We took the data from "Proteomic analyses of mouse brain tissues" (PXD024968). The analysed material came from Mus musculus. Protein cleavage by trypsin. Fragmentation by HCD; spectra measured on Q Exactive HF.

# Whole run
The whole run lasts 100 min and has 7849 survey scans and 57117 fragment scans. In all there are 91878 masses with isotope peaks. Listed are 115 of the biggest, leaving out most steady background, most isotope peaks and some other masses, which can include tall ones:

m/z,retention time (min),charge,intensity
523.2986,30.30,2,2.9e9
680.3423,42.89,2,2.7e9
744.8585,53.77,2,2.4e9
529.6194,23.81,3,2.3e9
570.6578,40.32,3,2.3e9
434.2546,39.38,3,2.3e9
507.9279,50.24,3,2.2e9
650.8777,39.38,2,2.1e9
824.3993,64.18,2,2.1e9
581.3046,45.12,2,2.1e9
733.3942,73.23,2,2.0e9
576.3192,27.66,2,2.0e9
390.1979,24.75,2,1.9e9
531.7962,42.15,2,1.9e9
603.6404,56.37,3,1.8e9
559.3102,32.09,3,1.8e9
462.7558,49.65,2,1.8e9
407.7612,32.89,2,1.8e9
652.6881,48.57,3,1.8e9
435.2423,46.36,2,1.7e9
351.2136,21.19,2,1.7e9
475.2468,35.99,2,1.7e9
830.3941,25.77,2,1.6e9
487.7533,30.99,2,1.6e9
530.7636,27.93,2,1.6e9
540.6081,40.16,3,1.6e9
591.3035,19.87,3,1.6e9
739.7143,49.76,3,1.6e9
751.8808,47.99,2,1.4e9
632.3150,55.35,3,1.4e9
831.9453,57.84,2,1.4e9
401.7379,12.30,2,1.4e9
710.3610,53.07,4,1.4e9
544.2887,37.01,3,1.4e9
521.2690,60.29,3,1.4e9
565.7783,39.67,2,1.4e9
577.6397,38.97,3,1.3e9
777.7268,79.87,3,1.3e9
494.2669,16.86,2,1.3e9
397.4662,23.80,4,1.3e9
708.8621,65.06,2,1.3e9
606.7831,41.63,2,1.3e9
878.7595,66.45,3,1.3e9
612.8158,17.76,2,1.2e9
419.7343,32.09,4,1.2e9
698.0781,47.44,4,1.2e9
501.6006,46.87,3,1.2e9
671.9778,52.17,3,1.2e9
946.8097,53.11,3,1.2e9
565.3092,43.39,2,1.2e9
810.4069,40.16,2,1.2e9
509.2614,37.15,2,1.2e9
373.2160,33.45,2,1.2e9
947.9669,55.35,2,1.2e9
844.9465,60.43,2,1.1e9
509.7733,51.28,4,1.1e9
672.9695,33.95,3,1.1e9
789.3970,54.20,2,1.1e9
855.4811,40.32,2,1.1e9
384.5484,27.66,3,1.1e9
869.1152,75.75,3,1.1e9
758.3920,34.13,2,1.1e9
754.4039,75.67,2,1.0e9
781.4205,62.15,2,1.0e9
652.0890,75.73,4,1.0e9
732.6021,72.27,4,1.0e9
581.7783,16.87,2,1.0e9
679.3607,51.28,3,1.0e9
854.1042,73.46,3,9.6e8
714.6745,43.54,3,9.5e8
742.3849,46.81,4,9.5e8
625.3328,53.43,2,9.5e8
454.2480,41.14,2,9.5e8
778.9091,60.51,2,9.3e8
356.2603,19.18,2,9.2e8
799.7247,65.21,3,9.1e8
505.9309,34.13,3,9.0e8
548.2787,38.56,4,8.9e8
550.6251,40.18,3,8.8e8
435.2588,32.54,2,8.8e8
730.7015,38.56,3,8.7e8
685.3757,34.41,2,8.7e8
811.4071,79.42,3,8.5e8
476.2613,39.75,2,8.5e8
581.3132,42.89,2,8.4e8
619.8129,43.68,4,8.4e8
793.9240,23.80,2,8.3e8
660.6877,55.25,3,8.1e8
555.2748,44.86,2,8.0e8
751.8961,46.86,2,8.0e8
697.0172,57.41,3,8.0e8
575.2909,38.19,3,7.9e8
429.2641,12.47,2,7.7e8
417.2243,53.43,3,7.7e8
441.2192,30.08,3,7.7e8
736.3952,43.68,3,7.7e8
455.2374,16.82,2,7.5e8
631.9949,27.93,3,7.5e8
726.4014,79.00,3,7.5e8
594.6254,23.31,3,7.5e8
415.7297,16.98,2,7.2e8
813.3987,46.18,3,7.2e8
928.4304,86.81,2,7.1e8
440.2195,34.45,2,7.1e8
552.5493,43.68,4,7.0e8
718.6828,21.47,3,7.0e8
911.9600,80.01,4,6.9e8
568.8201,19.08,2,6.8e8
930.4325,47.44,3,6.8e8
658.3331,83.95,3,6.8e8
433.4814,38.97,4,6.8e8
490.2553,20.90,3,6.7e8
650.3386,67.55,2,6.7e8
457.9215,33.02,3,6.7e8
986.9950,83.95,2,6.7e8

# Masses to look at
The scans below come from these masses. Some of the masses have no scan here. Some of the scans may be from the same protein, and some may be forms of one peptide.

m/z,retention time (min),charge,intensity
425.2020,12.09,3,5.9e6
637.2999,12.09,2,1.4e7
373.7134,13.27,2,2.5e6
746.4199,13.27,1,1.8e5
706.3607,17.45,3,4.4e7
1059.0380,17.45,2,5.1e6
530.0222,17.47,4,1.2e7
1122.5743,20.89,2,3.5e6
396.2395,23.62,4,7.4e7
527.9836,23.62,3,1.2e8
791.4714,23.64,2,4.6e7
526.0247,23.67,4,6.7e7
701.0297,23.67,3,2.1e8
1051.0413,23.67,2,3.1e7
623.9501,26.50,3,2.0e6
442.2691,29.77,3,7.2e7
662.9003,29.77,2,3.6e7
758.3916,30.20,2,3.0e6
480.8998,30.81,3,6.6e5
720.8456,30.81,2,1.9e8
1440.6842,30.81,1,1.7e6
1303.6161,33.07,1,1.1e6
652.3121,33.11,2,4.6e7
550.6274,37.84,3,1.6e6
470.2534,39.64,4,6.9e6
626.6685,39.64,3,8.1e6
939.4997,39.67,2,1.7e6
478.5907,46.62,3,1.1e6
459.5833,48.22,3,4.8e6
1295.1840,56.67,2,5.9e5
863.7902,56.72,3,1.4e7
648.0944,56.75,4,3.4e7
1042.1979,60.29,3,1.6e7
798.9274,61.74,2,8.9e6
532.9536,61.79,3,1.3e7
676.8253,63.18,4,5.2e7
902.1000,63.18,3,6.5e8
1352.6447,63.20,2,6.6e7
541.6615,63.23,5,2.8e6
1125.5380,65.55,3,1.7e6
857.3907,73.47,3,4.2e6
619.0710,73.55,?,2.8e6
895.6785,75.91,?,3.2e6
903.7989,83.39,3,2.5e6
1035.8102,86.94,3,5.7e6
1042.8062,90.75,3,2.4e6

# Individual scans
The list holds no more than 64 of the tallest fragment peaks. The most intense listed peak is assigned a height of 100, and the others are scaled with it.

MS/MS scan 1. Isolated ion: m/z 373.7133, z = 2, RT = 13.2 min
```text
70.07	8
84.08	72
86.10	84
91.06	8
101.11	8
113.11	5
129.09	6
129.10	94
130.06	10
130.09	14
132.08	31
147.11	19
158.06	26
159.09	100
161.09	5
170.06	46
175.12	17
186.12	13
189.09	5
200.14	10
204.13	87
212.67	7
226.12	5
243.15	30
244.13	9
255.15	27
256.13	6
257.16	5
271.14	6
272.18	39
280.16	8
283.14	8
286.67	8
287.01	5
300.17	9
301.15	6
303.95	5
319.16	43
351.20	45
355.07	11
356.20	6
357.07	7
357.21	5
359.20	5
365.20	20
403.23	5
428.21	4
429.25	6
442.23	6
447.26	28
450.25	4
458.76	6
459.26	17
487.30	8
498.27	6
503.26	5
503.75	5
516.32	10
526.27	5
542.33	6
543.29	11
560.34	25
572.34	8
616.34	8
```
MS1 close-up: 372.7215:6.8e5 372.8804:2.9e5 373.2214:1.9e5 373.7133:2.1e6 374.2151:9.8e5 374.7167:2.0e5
What each peak is: immonium K-NH3 84.08, a1+ 101.11, y1-H2O+ 129.10, y1-NH3+ 130.09, y1+ 147.11, b2+ 186.12, y2+ 204.13, b3-H2O+ 283.14, y3-H2O+ 300.17, b3+ 301.15, precursor-NH3++ 365.20, b4+ 429.25, b5+ 543.29
Potential peptides:
- KGDKNGK [85%]
Protein: Transcription factor Dp-2 (Tfdp2, Q64163)

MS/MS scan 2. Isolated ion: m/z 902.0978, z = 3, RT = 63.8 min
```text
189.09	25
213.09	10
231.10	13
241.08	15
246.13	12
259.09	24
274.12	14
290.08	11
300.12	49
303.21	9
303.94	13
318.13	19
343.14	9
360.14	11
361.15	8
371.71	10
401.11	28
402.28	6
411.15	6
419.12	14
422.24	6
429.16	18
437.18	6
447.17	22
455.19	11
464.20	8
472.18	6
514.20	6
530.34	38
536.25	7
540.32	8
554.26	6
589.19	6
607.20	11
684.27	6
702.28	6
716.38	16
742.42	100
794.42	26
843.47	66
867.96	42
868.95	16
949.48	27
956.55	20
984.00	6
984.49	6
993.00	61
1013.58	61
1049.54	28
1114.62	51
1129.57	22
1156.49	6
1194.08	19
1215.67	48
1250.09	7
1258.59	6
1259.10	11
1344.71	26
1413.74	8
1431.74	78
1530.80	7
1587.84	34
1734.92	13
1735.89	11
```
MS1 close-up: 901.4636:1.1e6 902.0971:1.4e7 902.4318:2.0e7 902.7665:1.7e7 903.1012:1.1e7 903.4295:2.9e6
What each peak is: b2+ 189.09, PD internal 213.09, TE internal 231.10, EE-H2O internal 241.08, C[Carbamidomethyl]L-CO internal 246.13, EE internal 259.09, C[Carbamidomethyl]L internal 274.12, EC[Carbamidomethyl] internal 290.08, b3-H2O+ 300.12, y2+ 303.21, b3+ 318.13, C[Carbamidomethyl]LS-H2O internal 343.14, TEE internal 360.14, C[Carbamidomethyl]LS internal 361.15, y6++ 371.71, EEC[Carbamidomethyl]-H2O internal 401.11, y3+ 402.28, EEC[Carbamidomethyl] internal 419.12, y7++ 422.24, b4-H2O+ 429.16, b4+ 447.17, SYFG internal 455.19, y4+ 530.34, b5-H2O+ 589.19, b5+ 607.20, b6-H2O+ 702.28, y13++ 716.38, y6+ 742.42, y15++ 794.42, y7+ 843.47, y16++ 867.96, y17++ 949.48, y8+ 956.55, y18-H2O++ 984.00, y18-NH3++ 984.49, y18++ 993.00, y9+ 1013.58, y19++ 1049.54, y10+ 1114.62, y20++ 1129.57, y21++ 1194.08, y11+ 1215.67, y22-NH3++ 1250.09, y22++ 1258.59, y22++ iso1 1259.10, y12+ 1344.71, y13-H2O+ 1413.74, y13+ 1431.74, y14+ 1530.80, y15+ 1587.84, y16+ 1734.92
Potential peptides:
- STEEC[Carbamidomethyl]LSYFGVSETTGLTPDQVKR [99%]
Protein: Sarcoplasmic/endoplasmic reticulum calcium ATPase 1 (Atp2a1, Q8R429)

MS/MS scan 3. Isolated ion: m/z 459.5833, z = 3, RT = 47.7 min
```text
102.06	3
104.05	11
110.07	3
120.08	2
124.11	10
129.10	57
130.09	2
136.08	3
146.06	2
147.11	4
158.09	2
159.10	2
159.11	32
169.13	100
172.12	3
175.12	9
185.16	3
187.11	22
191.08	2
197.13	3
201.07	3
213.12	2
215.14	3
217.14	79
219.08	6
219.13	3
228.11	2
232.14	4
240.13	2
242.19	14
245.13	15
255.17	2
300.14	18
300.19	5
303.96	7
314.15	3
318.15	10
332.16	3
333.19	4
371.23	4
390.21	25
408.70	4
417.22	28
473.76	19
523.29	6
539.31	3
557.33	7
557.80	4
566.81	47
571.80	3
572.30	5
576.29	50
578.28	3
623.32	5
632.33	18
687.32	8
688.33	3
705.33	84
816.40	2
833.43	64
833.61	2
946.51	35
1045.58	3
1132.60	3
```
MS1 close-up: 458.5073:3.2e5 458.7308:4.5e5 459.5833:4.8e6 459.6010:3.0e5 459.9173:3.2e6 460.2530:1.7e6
What each peak is: immonium E 102.06, immonium M 104.05, y1-NH3+ 158.09, SV-CO internal 159.11, y1+ 175.12, SV internal 187.11, MS-CO internal 191.08, MS-H2O internal 201.07, a2+ 217.14, MS internal 219.08, y2+ 232.14, IK internal 242.19, b2+ 245.13, MSV-H2O internal 300.14, SVI internal 300.19, b3-H2O+ 314.15, MSV internal 318.15, b3+ 332.16, y3+ 333.19, IKE internal 371.23, y4+ 390.21, y7-NH3++ 408.70, y7++ 417.22, y8++ 473.76, y9++ 523.29, y10-H2O++ 557.80, y10++ 566.81, y5+ 576.29, y11-H2O++ 623.32, y11++ 632.33, y6-H2O+ 687.32, y6+ 705.33, y7-NH3+ 816.40, y7+ 833.43, y8+ 946.51, y9+ 1045.58, y10+ 1132.60
Potential peptides:
- IMSVIKEWGTGR [99%]
Protein: Sarcoplasmic/endoplasmic reticulum calcium ATPase 1 (Atp2a1, Q8R429)

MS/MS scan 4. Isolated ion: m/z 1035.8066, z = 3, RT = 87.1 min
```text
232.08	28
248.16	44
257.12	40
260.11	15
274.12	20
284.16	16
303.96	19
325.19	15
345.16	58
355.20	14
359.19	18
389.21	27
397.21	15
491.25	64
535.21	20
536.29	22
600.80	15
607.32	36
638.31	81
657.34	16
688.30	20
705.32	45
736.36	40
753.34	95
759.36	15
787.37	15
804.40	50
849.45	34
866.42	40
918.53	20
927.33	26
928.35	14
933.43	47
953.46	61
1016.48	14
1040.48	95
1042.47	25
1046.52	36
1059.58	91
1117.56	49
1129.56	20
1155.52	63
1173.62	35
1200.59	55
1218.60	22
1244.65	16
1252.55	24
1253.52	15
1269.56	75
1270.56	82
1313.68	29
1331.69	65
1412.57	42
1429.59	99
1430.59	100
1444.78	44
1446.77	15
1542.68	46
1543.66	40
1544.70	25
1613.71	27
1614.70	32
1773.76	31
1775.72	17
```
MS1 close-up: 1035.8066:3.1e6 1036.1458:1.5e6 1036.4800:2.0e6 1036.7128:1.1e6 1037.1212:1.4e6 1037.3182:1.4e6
What each peak is: C[Carbamidomethyl]A internal 232.08, y2+ 248.16, b3+ 257.12, IC[Carbamidomethyl] internal 274.12, IC[Carbamidomethyl]A internal 345.16, y3-H2O+ 359.19, y4+ 491.25, b5+ 535.21, y5+ 638.31, b7-NH3+ 688.30, b7+ 705.32, y6+ 753.34, b8-NH3+ 787.37, b8+ 804.40, y7+ 866.42, b9+ 933.43, y8+ 953.46, y9+ 1040.48, b10+ 1046.52, b11+ 1117.56, y10+ 1155.52, b12-H2O+ 1200.59, b12+ 1218.60, y11-NH3+ 1252.55, y11+ 1269.56, y11+ iso1 1270.56, b13-H2O+ 1313.68, b13+ 1331.69, y12-NH3+ 1412.57, y12+ 1429.59, y12+ iso1 1430.59, y13+ 1542.68, y14+ 1613.71, y14+ iso1 1614.70, y15+ 1773.76
Potential peptides:
- AGQYDGLVELATIC[Carbamidomethyl]ALC[Carbamidomethyl]NDSSLDFNETK isolated at M+1 [75%]
- AGQYDGLVELATIC[Carbamidomethyl]ALC[Carbamidomethyl]N[Deamidated]DSSLDFNETK [10%]
Either deamidation, or the instrument picked a heavier isotope.
Protein: Sarcoplasmic/endoplasmic reticulum calcium ATPase 1 (Atp2a1, Q8R429)

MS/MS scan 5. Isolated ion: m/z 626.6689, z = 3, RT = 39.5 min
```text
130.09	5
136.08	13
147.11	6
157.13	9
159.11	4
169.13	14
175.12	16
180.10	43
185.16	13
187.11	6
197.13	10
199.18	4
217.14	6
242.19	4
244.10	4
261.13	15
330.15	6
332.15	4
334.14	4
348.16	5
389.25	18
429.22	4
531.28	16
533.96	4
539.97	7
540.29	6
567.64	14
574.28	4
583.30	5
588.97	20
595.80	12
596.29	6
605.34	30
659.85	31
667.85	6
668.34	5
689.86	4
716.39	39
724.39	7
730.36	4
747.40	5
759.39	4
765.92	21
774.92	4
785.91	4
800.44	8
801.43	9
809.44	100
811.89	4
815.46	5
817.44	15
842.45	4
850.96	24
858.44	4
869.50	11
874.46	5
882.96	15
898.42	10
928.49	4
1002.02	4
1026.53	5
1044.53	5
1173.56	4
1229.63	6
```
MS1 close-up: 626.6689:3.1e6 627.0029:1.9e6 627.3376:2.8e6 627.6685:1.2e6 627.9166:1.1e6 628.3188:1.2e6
What each peak is: SV-CO internal 159.11, y1+ 175.12, SV internal 187.11, b2-CH4SO+ 197.13, IK internal 242.19, b2+ 261.13, b3-H2O+ 330.15, M[Oxidation]SV internal 334.14, b3+ 348.16, y3+ 389.25, b4-H2O+ 429.22, y9++ 531.28, y14+++ 539.97, y15+++ 588.97, y10++ 595.80, precursor-CH4SO+++ 605.34, y11++ 659.85, y12++ 716.39, y13++ 765.92, y7-H2O+ 800.44, y7-NH3+ 801.43, y14++ 809.44, y15-CH4SO++ 850.96, y8-NH3+ 858.44, y15++ 882.96, y9-NH3+ 1044.53, y10-NH3+ 1173.56
Potential peptides:
- IM[Oxidation]SVIKEWGTGRDTLR [99%]
Protein: Sarcoplasmic/endoplasmic reticulum calcium ATPase 1 (Atp2a1, Q8R429)

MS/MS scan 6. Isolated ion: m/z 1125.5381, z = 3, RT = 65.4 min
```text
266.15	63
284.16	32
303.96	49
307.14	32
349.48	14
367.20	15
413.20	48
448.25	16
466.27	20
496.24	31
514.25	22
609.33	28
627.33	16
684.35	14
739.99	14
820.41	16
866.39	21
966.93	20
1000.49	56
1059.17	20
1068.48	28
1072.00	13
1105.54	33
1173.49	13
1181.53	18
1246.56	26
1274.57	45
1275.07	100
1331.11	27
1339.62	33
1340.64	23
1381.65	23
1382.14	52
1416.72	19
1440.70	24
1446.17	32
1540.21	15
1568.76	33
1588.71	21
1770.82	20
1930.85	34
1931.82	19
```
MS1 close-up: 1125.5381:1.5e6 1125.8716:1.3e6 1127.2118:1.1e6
What each peak is: PSV-H2O internal 266.15, PSV internal 284.16, y2+ 307.14, b4-H2O+ 367.20, PSVE internal 413.20, b5-H2O+ 466.27, PSVETL internal 627.33, y7+ 866.39, y9+ 1068.48, y19++ 1072.00, y23++ 1274.57, y23++ iso1 1275.07, y24++ 1331.11, y12+ 1339.62, y25++ 1381.65, y25++ iso1 1382.14, y13+ 1440.70, y26++ 1446.17, y14+ 1568.76, y16+ 1770.82, y17+ 1930.85
Potential peptides:
- SLPSVETLGC[Carbamidomethyl]TSVIC[Carbamidomethyl]SDKTGTLTTNQMSVC[Carbamidomethyl]K [90%]
Protein: Sarcoplasmic/endoplasmic reticulum calcium ATPase 1 (Atp2a1, Q8R429)

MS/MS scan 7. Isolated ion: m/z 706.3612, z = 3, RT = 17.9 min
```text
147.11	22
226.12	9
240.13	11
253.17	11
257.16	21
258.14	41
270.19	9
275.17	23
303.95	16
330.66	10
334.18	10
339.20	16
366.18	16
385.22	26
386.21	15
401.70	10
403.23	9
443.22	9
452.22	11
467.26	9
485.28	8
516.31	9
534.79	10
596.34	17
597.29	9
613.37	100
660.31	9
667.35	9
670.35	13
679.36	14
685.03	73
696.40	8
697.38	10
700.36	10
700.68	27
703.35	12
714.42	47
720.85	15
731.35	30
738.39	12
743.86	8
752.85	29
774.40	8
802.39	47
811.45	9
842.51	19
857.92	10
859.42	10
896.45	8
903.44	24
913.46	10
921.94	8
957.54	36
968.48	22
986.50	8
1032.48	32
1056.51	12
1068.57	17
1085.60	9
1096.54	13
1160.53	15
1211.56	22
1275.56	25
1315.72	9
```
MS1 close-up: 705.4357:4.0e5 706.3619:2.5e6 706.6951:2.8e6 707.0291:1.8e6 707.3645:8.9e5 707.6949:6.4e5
What each peak is: y1+ 147.11, b2-NH3+ 253.17, y2-H2O+ 257.16, y2-NH3+ 258.14, b2+ 270.19, y2+ 275.17, b5++ 330.66, PLQ internal 339.20, b6++ 366.18, b3+ 385.22, y3-NH3+ 386.21, b7++ 401.70, y3+ 403.23, b8-H2O++ 443.22, b8++ 452.22, PLQQ internal 467.26, y4+ 516.31, y9-NH3++ 534.79, y5-NH3+ 596.34, y5+ 613.37, b5+ 660.31, b6-CH4SO+ 667.35, precursor-CH4SO+++ 685.03, y6-H2O+ 696.40, y6-NH3+ 697.38, precursor-H2O+++ 700.36, precursor-NH3+++ 700.68, a6+ 703.35, y6+ 714.42, b6+ 731.35, b7-CH4SO+ 738.39, b13-H2O++ 743.86, b13++ 752.85, a7+ 774.40, b7+ 802.39, y7+ 842.51, b15++ 857.92, b8+ 903.44, b16++ 921.94, y8+ 957.54, b9-CH4SO+ 968.48, b9+ 1032.48, y9-NH3+ 1068.57, y9+ 1085.60, b10-CH4SO+ 1096.54, b10+ 1160.53, b11-CH4SO+ 1211.56, b11+ 1275.56
Potential peptides:
- IRDQM[Oxidation]AATEQDKTPLQQK [99%]
Protein: Sarcoplasmic/endoplasmic reticulum calcium ATPase 1 (Atp2a1, Q8R429)

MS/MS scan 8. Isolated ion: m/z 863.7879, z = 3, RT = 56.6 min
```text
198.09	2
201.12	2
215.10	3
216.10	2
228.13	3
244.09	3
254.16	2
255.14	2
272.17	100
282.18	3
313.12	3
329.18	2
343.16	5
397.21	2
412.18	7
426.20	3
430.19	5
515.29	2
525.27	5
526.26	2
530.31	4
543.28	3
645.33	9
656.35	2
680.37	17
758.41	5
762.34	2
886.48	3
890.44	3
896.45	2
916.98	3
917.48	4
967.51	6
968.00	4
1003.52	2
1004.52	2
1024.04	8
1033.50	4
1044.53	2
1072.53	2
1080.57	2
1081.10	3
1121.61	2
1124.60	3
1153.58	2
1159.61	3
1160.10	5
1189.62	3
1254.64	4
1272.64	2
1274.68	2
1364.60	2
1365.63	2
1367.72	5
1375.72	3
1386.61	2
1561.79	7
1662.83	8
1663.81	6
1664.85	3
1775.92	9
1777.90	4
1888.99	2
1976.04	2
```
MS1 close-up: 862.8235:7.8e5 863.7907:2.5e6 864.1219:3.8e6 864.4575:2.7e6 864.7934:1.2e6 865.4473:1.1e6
What each peak is: QS-H2O internal 198.09, SI internal 201.12, b2+ 215.10, QS internal 216.10, DQ internal 244.09, y2-H2O+ 254.16, y2-NH3+ 255.14, y2+ 272.17, QSI internal 329.18, b3+ 343.16, b4-H2O+ 412.18, b4+ 430.19, a5+ 515.29, b5-H2O+ 525.27, b5+ 543.28, b6+ 656.35, y6+ 680.37, y8+ 896.45, y17++ 916.98, y17++ iso1 917.48, y18++ 967.51, y19++ 1024.04, y9+ 1033.50, b22++ 1159.61, b22++ iso1 1160.10, y11+ 1274.68, y16+ 1775.92
Potential peptides:
- VDQSILTGESVSVIKHTDPVPDPR [99%]
Protein: Sarcoplasmic/endoplasmic reticulum calcium ATPase 1 (Atp2a1, Q8R429) (or a close relative)

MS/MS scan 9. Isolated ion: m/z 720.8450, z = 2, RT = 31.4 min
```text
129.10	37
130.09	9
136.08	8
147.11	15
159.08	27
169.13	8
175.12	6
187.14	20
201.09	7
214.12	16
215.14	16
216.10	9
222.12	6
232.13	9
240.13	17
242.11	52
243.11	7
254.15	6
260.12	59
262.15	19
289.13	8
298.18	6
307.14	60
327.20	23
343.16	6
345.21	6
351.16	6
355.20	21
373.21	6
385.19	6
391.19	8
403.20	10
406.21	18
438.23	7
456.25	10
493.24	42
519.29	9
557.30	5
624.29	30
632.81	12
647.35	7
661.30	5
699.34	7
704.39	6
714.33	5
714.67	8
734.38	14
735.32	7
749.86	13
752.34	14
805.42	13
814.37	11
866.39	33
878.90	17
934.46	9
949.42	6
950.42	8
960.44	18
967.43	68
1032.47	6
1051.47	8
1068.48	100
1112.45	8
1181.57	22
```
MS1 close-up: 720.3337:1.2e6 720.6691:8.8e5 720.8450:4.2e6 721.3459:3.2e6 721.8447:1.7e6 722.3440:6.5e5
Against scan 6, this peptide measures about 1933.92 Da lighter. Recurring here: that scan's y2+, y7+ and y9+.
What each peak is: y1-H2O+ 129.10, y1-NH3+ 130.09, y1+ 147.11, b2+ 159.08, TL-CO internal 187.14, TL internal 215.14, TN internal 216.10, a3+ 232.13, b3-H2O+ 242.11, NQ internal 243.11, b3+ 260.12, y2-H2O+ 289.13, y2+ 307.14, a4+ 345.21, b4-H2O+ 355.20, b4+ 373.21, y3+ 406.21, b5-H2O+ 456.25, y4+ 493.24, b6-H2O+ 557.30, y5+ 624.29, y11-H2O++ 632.81, y6-NH3+ 735.32, y6+ 752.34, y7+ 866.39, y8-H2O+ 949.42, y8-NH3+ 950.42, y8+ 967.43, y9+ 1068.48, y10+ 1181.57
Potential peptides:
- TGTLTTNQMSVC[Carbamidomethyl]K [99%]
Protein: Sarcoplasmic/endoplasmic reticulum calcium ATPase 1 (Atp2a1, Q8R429)

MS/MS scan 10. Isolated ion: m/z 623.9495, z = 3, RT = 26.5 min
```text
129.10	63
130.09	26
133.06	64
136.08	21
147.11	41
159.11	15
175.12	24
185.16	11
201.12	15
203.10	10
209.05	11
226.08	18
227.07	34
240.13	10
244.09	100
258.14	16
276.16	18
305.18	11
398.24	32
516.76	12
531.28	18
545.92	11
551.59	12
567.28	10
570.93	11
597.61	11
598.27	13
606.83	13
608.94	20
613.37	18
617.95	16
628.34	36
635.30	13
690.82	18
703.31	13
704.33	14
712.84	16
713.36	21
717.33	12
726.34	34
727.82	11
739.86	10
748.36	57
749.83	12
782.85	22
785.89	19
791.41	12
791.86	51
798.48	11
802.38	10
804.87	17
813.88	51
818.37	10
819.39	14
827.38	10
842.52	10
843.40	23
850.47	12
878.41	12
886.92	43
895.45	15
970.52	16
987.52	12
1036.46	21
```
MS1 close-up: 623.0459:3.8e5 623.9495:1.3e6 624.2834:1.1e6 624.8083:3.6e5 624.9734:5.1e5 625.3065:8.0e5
What each peak is: y1-H2O+ 129.10, y1-NH3+ 130.09, y1+ 147.11, b2-H2O+ 226.08, b2-NH3+ 227.07, b2+ 244.09, y2-NH3+ 258.14, y5+ 613.37, precursor-H2O+++ 617.95, y12++ 712.84, y13++ 748.36, y14-H2O++ 804.87, y14++ 813.88
Potential peptides:
- DQMAATEQDKTPLQQK plus a calcium ion in place of two protons (+37.947 Da), site not determined [40%]
Protein: Sarcoplasmic/endoplasmic reticulum calcium ATPase 1 (Atp2a1, Q8R429), if the peptide is right

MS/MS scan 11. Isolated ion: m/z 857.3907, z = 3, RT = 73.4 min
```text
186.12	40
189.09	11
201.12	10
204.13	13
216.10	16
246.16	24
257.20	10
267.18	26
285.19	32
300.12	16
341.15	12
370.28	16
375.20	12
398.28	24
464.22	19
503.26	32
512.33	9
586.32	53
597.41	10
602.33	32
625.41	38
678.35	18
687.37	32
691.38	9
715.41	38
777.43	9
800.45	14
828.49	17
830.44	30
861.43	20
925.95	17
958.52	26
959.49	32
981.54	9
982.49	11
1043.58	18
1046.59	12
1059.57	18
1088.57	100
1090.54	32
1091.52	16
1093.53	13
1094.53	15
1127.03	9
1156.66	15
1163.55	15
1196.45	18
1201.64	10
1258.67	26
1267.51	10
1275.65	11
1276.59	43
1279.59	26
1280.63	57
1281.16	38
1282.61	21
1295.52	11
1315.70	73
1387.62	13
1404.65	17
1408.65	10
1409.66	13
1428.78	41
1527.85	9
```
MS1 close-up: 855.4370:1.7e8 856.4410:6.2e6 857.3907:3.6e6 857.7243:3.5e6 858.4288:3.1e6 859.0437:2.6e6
What each peak is: no ion series assigned
Potential peptides: no reliable match

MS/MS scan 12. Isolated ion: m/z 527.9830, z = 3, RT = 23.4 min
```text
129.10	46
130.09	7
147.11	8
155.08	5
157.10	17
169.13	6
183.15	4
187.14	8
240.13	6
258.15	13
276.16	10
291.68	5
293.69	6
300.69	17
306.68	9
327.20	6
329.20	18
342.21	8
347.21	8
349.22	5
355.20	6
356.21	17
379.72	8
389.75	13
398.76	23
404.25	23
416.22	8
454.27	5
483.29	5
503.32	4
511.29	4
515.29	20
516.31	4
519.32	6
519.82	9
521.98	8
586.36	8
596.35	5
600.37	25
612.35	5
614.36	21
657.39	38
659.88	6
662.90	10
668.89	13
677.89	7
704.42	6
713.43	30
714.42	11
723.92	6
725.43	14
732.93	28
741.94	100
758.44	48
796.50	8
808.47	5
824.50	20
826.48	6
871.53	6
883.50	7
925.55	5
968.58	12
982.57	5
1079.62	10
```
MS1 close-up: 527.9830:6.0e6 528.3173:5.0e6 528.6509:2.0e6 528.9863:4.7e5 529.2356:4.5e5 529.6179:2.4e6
What each peak is: a2+ 129.10, y1-NH3+ 130.09, y1+ 147.11, GP internal 155.08, b2+ 157.10, b3-H2O+ 240.13, b3+ 258.15, y2+ 276.16, y5-H2O++ 291.68, y5++ 300.69, y6++ 329.20, b7-H2O++ 347.21, TGPV internal 355.20, b7++ 356.21, y7++ 379.72, y3+ 404.25, GTTR internal 416.22, b9-H2O++ 454.27, y4+ 503.32, b5+ 515.29, precursor-H2O+++ 521.98, b6-H2O+ 596.35, y5+ 600.37, b6+ 614.36, y6+ 657.39, y12++ 662.90, y13-H2O++ 704.42, y13++ 713.43, y14-H2O++ 732.93, y14++ 741.94, y7+ 758.44, a8+ 796.50, b8+ 824.50, y8+ 871.53, b9+ 925.55, y9+ 968.58, b10+ 982.57, b11+ 1079.62
Potential peptides:
- VGTTRVPLTGPVKEK [99%]
Protein: Sarcoplasmic/endoplasmic reticulum calcium ATPase 1 (Atp2a1, Q8R429)

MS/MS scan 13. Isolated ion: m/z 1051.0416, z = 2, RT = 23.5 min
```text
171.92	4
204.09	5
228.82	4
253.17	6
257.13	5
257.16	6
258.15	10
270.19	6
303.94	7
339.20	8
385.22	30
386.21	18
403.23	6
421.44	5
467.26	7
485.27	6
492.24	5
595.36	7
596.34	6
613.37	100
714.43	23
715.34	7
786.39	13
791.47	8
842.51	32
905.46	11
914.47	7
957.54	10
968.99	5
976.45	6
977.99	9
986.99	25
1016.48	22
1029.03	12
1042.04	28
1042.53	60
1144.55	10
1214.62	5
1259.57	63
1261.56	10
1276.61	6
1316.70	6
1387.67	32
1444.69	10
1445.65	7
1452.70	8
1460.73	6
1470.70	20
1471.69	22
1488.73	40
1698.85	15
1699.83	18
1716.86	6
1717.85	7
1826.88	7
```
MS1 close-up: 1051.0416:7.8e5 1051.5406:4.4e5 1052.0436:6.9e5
Against scan 7, this peptide measures about 15.99 Da lighter. Recurring here: that scan's b2+, b3+, y3+, y5+, y7+ and y8+. Moved by the same mass: that scan's b7+ to 786.39, b9+ to 1016.48, b10+ to 1144.55, b11+ to 1259.57.
What each peak is: b2-NH3+ 253.17, QQ internal 257.13, y2-H2O+ 257.16, y2-NH3+ 258.15, b2+ 270.19, PLQ internal 339.20, b3+ 385.22, y3-NH3+ 386.21, y3+ 403.23, PLQQ internal 467.26, y5-NH3+ 596.34, y5+ 613.37, b7+ 786.39, y7+ 842.51, y8+ 957.54, b17-H2O++ 968.99, b17++ 977.99, b9+ 1016.48, precursor-H2O++ 1042.04, precursor-NH3++ 1042.53, b10+ 1144.55, b11+ 1259.57, b12+ 1387.67, b13-H2O+ 1470.70, b13-NH3+ 1471.69, b15+ 1698.85, y15-NH3+ 1699.83, y15+ 1716.86, y15+ iso1 1717.85, b16+ 1826.88
Potential peptides:
- IRDQMAATEQDKTPLQQK [99%]
Protein: Sarcoplasmic/endoplasmic reticulum calcium ATPase 1 (Atp2a1, Q8R429)

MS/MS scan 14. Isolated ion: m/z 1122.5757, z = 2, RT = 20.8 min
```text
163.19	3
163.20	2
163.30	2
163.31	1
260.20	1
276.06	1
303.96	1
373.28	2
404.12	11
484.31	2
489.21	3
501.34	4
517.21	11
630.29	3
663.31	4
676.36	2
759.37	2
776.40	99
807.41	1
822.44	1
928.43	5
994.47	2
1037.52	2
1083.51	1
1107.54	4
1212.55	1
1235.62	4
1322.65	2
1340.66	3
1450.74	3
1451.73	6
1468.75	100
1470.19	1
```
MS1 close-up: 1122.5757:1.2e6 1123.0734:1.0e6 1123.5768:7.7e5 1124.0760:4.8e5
What each peak is: y2+ 260.20, b9+ 1083.51, b10+ 1212.55
Potential peptides:
- DQLPSWIDQERSWAVATLK isolated at M+1 [50%]
Protein: Cytoplasmic dynein 2 heavy chain 1 (Dync2h1, Q45VK7), if the peptide is right

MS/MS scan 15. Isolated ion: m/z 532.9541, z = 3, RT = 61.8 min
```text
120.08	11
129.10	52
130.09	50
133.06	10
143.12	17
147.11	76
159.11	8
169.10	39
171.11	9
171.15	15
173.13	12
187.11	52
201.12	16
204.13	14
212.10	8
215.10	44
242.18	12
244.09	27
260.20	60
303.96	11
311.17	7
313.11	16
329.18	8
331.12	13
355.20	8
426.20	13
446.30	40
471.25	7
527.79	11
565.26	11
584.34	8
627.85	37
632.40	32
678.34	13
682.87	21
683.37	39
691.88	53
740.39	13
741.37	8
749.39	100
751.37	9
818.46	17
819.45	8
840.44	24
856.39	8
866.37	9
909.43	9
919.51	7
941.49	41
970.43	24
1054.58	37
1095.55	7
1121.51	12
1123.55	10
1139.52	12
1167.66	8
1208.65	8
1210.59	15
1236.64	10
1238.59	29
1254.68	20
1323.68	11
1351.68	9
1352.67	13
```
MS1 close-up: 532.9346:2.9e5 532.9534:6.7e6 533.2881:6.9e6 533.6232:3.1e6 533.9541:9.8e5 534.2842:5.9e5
Against scan 8, this peptide measures about 992.50 Da lighter. The peaks in common include scan 8's b2+. Shifted by that mass, divided by the ion's charge: that scan's y18++ to 471.25 (y9++ here), y19++ to 527.79 (y10++ here).
What each peak is: y1-H2O+ 129.10, y1-NH3+ 130.09, y1+ 147.11, SI-CO internal 173.13, a2+ 187.11, SI internal 201.12, b2+ 215.10, y2-H2O+ 242.18, DQ internal 244.09, y2+ 260.20, QSI-H2O internal 311.17, DQS-H2O internal 313.11, QSI internal 329.18, DQS internal 331.12, y4+ 446.30, y9++ 471.25, y10++ 527.79, y11++ 584.34, y12++ 627.85, y6+ 632.40, y13-H2O++ 682.87, y13-NH3++ 683.37, y13++ 691.88, b7-NH3+ 740.39, y14++ 749.39, y8+ 840.44, y9+ 941.49, y10+ 1054.58, y11+ 1167.66, a12+ 1210.59, b12+ 1238.59, y12+ 1254.68
Potential peptides:
- VDQSILTGESVSVIK with a sodium ion in place of a proton (+21.982 Da); the site is not settled [90%]
Protein: Sarcoplasmic/endoplasmic reticulum calcium ATPase 1 (Atp2a1, Q8R429) (or a close relative)

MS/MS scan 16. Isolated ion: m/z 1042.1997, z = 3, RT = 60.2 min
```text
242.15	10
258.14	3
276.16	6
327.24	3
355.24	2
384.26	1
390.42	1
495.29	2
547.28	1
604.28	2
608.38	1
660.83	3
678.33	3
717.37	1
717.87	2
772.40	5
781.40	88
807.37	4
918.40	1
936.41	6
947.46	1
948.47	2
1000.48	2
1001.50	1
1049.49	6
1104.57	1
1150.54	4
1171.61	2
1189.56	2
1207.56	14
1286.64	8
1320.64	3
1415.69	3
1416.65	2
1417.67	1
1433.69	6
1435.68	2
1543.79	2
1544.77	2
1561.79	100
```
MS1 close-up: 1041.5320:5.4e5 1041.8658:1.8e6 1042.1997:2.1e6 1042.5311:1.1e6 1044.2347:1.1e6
What each peak is: no ion series assigned
Potential peptides: unknown

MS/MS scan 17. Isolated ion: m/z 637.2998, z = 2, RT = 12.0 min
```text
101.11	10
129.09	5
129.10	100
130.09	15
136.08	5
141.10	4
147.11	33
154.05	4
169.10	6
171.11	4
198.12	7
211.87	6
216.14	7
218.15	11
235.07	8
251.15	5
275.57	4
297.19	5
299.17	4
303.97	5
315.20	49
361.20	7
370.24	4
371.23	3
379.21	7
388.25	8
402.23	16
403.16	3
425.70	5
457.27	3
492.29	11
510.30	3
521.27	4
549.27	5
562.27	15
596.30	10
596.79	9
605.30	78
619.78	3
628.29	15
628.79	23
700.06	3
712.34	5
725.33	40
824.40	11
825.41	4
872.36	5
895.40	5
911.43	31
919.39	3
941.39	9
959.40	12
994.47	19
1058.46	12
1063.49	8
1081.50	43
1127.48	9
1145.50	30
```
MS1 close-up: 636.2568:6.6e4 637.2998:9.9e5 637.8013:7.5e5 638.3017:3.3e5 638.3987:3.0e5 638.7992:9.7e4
What each peak is: a1+ 101.11, y1-H2O+ 129.10, y1-NH3+ 130.09, immonium Y 136.08, PA-CO internal 141.10, y1+ 147.11, PA internal 169.10, b2-H2O+ 198.12, b2+ 216.14, y2+ 218.15, SM[Oxidation] internal 235.07, y3-H2O+ 297.19, b3-CH4SO+ 299.17, y3+ 315.20, y4+ 402.23, a5+ 521.27, b5+ 549.27, y5+ 562.27, precursor-CH4SO++ 605.30, precursor-H2O++ 628.29, precursor-NH3++ 628.79, b6+ 712.34, y6+ 725.33, y7+ 824.40, b7+ 872.36, b8-CH4SO+ 895.40, y8+ 911.43, b8-H2O+ 941.39, b8+ 959.40, y9-CH4SO+ 994.47, y9+ 1058.46, b10-CH4SO+ 1063.49, y10-CH4SO+ 1081.50, b10+ 1127.48, y10+ 1145.50
Potential peptides:
- KSM[Oxidation]SVYC[Carbamidomethyl]SPAK [99%]
Protein: Sarcoplasmic/endoplasmic reticulum calcium ATPase 1 (Atp2a1, Q8R429)

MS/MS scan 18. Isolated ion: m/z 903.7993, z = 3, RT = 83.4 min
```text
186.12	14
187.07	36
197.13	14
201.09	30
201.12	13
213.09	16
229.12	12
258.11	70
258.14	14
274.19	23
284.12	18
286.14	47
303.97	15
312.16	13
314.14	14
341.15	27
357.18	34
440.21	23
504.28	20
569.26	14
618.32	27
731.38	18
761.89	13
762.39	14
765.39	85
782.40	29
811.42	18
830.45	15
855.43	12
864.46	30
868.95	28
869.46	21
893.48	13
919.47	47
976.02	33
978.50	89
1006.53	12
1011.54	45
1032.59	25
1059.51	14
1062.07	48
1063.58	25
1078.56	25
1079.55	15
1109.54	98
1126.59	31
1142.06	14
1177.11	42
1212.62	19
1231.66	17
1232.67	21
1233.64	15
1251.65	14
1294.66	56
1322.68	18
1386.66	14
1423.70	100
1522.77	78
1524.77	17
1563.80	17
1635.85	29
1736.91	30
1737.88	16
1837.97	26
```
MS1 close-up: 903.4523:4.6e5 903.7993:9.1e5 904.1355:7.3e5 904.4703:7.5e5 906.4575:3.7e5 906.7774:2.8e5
What each peak is: GE internal 187.07, EA internal 201.09, VE-CO internal 201.12, VE internal 229.12, GEA internal 258.11, a3+ 258.14, y2+ 274.19, b3+ 286.14, b4+ 357.18, b5-H2O+ 440.21, y4+ 504.28, b6-H2O+ 569.26, y5+ 618.32, y12++ 761.89, y12++ iso1 762.39, y6+ 765.39, y7+ 864.46, y14++ 868.95, y15++ 919.47, y16++ 976.02, y8+ 978.50, y17++ 1011.54, y18++ 1062.07, y9+ 1109.54, y19++ 1126.59, y20++ 1177.11, y21++ 1212.62, y10+ 1294.66, y11+ 1423.70, y12+ 1522.77, y13+ 1635.85, y14+ 1736.91, y15+ 1837.97
Potential peptides:
- VGEATETALTTLVEK[Carbamidomethyl]MNVFNTEVR [90%]
Protein: Sarcoplasmic/endoplasmic reticulum calcium ATPase 1 (Atp2a1, Q8R429)

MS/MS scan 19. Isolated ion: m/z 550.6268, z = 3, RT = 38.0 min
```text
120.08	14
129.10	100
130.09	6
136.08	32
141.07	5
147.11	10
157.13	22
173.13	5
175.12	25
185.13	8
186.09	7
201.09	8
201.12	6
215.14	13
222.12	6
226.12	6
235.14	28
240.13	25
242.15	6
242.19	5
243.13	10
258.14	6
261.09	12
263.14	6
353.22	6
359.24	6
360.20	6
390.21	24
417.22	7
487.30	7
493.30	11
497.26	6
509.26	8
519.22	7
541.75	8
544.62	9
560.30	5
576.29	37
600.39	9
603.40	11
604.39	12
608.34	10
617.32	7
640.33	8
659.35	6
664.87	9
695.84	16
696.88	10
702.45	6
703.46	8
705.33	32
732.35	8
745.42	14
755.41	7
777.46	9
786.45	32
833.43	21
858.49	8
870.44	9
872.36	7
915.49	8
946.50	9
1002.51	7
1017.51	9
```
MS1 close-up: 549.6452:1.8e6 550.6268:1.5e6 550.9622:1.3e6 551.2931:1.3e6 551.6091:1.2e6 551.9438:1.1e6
Against scan 3, the neutral mass is about 273.13 Da heavier. Shared peaks include scan 3's y1+, y4+, y5+, y6+, y7+, y7++ and y8+.
What each peak is: y1+ 175.12, b2-H2O+ 240.13, b2+ 258.14, b3-H2O+ 353.22, y4+ 390.21, y7++ 417.22, precursor-H2O+++ 544.62, y5+ 576.29, y11++ 640.33, b11++ 659.35, y12-CH4SO++ 664.87, y12++ 696.88, y6+ 705.33, y7+ 833.43, y8+ 946.50
Potential peptides:
- EKIM[Oxidation]SVIKEWGTGR [99%]
Protein: Sarcoplasmic/endoplasmic reticulum calcium ATPase 1 (Atp2a1, Q8R429)

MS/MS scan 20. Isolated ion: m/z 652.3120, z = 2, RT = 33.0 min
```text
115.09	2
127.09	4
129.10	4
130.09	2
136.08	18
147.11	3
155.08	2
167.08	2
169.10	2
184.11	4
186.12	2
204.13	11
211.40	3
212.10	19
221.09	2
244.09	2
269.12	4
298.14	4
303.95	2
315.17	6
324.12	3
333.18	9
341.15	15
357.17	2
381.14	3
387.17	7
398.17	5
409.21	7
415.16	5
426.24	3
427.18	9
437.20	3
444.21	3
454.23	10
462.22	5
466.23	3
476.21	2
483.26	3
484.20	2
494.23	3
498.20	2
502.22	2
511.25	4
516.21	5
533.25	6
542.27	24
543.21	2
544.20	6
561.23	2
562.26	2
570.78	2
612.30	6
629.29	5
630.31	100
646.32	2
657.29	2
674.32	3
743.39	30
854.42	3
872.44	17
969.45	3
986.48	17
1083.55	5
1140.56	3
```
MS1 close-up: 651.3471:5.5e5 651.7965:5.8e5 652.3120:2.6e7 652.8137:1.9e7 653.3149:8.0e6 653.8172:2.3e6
What each peak is: GP-CO internal 127.09, y1-H2O+ 129.10, y1-NH3+ 130.09, immonium Y 136.08, y1+ 147.11, GP internal 155.08, PA internal 169.10, PN-CO internal 184.11, y2-H2O+ 186.12, y2+ 204.13, PN internal 212.10, b2+ 221.09, NE internal 244.09, GPN internal 269.12, PAE internal 298.14, y3-H2O+ 315.17, y3+ 333.18, PNE internal 341.15, NEL internal 357.17, GPNE internal 398.17, b4-NH3+ 415.16, PAEE internal 427.18, y4-H2O+ 444.21, PNEL internal 454.23, y4+ 462.22, PAEEG internal 484.20, y5+ 533.25, y10++ 542.27, b5-NH3+ 544.20, b5+ 561.23, y11-NH3++ 562.26, y11++ 570.78, y6-H2O+ 612.30, y6+ 630.31, a6+ 646.32, b6-NH3+ 657.29, b6+ 674.32, y7+ 743.39, y8-H2O+ 854.42, y8+ 872.44, y9-NH3+ 969.45, y9+ 986.48, y10+ 1083.55, y11+ 1140.56
Potential peptides:
- YGPNELPAEEGK [99%]
Protein: Sarcoplasmic/endoplasmic reticulum calcium ATPase 1 (Atp2a1, Q8R429)

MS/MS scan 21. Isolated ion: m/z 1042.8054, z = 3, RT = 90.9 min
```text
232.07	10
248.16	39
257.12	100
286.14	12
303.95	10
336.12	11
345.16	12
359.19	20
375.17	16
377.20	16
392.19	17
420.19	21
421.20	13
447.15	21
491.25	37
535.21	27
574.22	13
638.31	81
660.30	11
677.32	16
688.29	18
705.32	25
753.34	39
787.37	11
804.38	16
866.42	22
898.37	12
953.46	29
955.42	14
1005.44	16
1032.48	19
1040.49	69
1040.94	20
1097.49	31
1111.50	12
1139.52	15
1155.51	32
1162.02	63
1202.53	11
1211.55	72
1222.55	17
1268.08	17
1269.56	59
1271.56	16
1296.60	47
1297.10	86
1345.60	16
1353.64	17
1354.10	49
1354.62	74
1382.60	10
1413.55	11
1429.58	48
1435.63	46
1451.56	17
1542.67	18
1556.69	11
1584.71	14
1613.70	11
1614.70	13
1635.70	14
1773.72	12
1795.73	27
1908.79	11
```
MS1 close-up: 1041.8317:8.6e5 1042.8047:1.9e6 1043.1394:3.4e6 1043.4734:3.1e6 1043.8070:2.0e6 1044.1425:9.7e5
What each peak is: no ion series assigned
Potential peptides: unknown

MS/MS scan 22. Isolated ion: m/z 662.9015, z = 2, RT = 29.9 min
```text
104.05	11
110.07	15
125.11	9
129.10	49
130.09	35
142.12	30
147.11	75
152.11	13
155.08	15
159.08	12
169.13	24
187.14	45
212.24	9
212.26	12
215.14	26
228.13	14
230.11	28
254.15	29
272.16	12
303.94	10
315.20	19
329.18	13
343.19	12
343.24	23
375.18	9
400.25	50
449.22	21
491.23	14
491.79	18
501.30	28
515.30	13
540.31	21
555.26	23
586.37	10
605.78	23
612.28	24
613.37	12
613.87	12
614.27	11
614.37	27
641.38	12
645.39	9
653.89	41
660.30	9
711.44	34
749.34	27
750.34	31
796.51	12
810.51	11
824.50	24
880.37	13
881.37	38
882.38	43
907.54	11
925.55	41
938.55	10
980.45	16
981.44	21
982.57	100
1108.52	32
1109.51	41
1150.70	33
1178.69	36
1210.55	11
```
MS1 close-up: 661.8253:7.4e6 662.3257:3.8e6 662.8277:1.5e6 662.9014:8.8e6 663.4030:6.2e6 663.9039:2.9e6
Against scan 12, this peptide measures about 257.14 Da lighter. Recurring here: that scan's b5+, b6+, b8+, b9+, b10+ and y1+. Shifted by that mass, divided by the ion's charge: scan 12's y5+ to 343.24 (y3+ here), y6+ to 400.25 (y4+ here), y7+ to 501.30 (y5+ here), y9+ to 711.44 (y7+ here), y14++ to 613.37 (y12++ here).
What each peak is: a2+ 129.10, y1-NH3+ 130.09, y1+ 147.11, GP internal 155.08, GT internal 159.08, GPV internal 254.15, y3+ 343.24, y4+ 400.25, b10++ 491.79, y5+ 501.30, b5+ 515.30, b11++ 540.31, a6+ 586.37, y12++ 613.37, b6+ 614.37, precursor-H2O++ 653.89, y7+ 711.44, a8+ 796.51, y8+ 810.51, b8+ 824.50, b9-H2O+ 907.54, b9+ 925.55, b10+ 982.57, y11-H2O+ 1150.70, b12+ 1178.69
Potential peptides:
- VGTTRVPLTGPVK [99%]
Protein: Sarcoplasmic/endoplasmic reticulum calcium ATPase 1 (Atp2a1, Q8R429)
Probably mixed in: LTGAVMHYGNMK (2+), giving b2+ 215.14, b3+ 272.16, y4+ 449.22, y5+ 612.28, y6+ 749.34

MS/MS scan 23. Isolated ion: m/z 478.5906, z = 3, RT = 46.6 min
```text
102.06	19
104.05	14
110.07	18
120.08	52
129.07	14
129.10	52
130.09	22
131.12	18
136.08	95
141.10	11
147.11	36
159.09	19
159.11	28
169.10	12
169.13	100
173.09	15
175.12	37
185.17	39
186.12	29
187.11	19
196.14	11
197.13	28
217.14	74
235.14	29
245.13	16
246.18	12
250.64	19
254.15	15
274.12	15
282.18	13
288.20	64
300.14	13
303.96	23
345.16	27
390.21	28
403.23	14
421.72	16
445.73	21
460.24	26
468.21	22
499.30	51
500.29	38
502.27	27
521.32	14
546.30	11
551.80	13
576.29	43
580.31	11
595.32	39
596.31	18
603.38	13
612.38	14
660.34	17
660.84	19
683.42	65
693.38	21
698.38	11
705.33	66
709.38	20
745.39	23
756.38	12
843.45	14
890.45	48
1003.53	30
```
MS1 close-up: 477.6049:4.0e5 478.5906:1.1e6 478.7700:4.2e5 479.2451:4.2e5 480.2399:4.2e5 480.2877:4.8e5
Relative to scan 3, the neutral mass is about 57.02 Da heavier. Shared peaks include scan 3's b2+, y1+, y4+, y5+ and y6+. Moved by the same mass, divided by the ion's charge: that scan's y7+ to 890.45, y7++ to 445.73, y8+ to 1003.53, y8++ to 502.27, y9++ to 551.80.
What each peak is: immonium E 102.06, immonium M 104.05, immonium W 159.09, y1+ 175.12, a2+ 217.14, b2+ 245.13, WGT internal 345.16, y4+ 390.21, y7++ 445.73, y8++ 502.27, y9++ 551.80, y5+ 576.29, y10++ 595.32, y11++ 660.84, y6+ 705.33, y7+ 890.45, y8+ 1003.53
Potential peptides:
- IMSVIK[Carbamidomethyl]EWGTGR [90%]
Protein: Sarcoplasmic/endoplasmic reticulum calcium ATPase 1 (Atp2a1, Q8R429)

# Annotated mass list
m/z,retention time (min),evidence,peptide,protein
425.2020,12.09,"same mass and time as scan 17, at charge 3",KSM[Oxidation]SVYC[Carbamidomethyl]SPAK,Atp2a1
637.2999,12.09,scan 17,KSM[Oxidation]SVYC[Carbamidomethyl]SPAK,Atp2a1
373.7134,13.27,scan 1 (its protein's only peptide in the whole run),KGDKNGK,Tfdp2 (rests on one peptide)
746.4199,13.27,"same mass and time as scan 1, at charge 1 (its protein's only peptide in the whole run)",KGDKNGK,Tfdp2 (rests on one peptide)
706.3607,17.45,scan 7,IRDQM[Oxidation]AATEQDKTPLQQK,Atp2a1
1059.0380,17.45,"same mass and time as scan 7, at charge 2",IRDQM[Oxidation]AATEQDKTPLQQK,Atp2a1
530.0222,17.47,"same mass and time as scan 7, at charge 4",IRDQM[Oxidation]AATEQDKTPLQQK,Atp2a1
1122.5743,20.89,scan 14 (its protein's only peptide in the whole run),DQLPSWIDQERSWAVATLK isolated at M+1 (only a guess),"Dync2h1, if the peptide is right (rests on one peptide)"
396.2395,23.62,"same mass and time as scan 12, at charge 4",VGTTRVPLTGPVKEK,Atp2a1
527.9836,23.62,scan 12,VGTTRVPLTGPVKEK,Atp2a1
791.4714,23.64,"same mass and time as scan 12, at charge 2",VGTTRVPLTGPVKEK,Atp2a1
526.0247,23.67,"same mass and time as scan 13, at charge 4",IRDQMAATEQDKTPLQQK,Atp2a1
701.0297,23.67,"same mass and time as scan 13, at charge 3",IRDQMAATEQDKTPLQQK,Atp2a1
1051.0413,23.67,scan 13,IRDQMAATEQDKTPLQQK,Atp2a1
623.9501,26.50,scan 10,"DQMAATEQDKTPLQQK, carrying a calcium ion in place of two protons (+37.947 Da) at an undetermined site (only a guess)","Atp2a1, if the peptide is right"
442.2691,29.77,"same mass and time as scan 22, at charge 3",VGTTRVPLTGPVK,Atp2a1
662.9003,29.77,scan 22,VGTTRVPLTGPVK,Atp2a1
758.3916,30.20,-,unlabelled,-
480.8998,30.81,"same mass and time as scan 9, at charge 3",TGTLTTNQMSVC[Carbamidomethyl]K,Atp2a1
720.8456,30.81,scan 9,TGTLTTNQMSVC[Carbamidomethyl]K,Atp2a1
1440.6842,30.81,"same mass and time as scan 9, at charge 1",TGTLTTNQMSVC[Carbamidomethyl]K,Atp2a1
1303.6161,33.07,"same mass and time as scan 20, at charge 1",YGPNELPAEEGK,Atp2a1
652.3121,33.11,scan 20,YGPNELPAEEGK,Atp2a1
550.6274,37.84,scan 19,EKIM[Oxidation]SVIKEWGTGR,Atp2a1
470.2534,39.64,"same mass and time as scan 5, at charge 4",IM[Oxidation]SVIKEWGTGRDTLR,Atp2a1
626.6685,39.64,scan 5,IM[Oxidation]SVIKEWGTGRDTLR,Atp2a1
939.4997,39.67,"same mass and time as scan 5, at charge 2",IM[Oxidation]SVIKEWGTGRDTLR,Atp2a1
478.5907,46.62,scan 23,IMSVIK[Carbamidomethyl]EWGTGR,Atp2a1
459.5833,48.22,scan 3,IMSVIKEWGTGR,Atp2a1
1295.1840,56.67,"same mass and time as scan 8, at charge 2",VDQSILTGESVSVIKHTDPVPDPR,Atp2a1 (or a close relative)
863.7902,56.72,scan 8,VDQSILTGESVSVIKHTDPVPDPR,Atp2a1 (or a close relative)
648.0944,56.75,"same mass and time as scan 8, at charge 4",VDQSILTGESVSVIKHTDPVPDPR,Atp2a1 (or a close relative)
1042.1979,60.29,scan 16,unlabelled,-
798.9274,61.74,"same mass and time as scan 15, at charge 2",VDQSILTGESVSVIK with a sodium ion in place of a proton (+21.982 Da); the site is not settled,Atp2a1 (or a close relative)
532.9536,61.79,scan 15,VDQSILTGESVSVIK with a sodium ion in place of a proton (+21.982 Da) (unlocalised),Atp2a1 (or a close relative)
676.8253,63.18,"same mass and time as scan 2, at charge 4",STEEC[Carbamidomethyl]LSYFGVSETTGLTPDQVKR,Atp2a1
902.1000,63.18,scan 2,STEEC[Carbamidomethyl]LSYFGVSETTGLTPDQVKR,Atp2a1
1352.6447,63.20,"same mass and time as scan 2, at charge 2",STEEC[Carbamidomethyl]LSYFGVSETTGLTPDQVKR,Atp2a1
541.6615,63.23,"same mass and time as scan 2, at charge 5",STEEC[Carbamidomethyl]LSYFGVSETTGLTPDQVKR,Atp2a1
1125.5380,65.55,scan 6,SLPSVETLGC[Carbamidomethyl]TSVIC[Carbamidomethyl]SDKTGTLTTNQMSVC[Carbamidomethyl]K,Atp2a1
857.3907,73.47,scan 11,unlabelled,-
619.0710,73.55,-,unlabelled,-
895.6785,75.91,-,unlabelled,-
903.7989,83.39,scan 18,VGEATETALTTLVEK[Carbamidomethyl]MNVFNTEVR,Atp2a1
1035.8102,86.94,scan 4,AGQYDGLVELATIC[Carbamidomethyl]ALC[Carbamidomethyl]NDSSLDFNETK isolated at M+1 (uncertain),Atp2a1
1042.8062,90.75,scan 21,unlabelled,-

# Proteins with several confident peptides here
- Scans 2, 3, 4, 5, 6, 7, 8, 9, 12, 13, 15, 17, 18, 19, 20, 22 and 23: 15 peptides of Sarcoplasmic/endoplasmic reticulum calcium ATPase 1 (Atp2a1, Q8R429). These scans cover residues 8-31, 36-47, 175-198, 235-252, 335-365, 404-431, 437-460, 492-502 and 530-560 of its 994 residues. 2 of the peptides could also come from a close relative. Scan 10 may belong here too.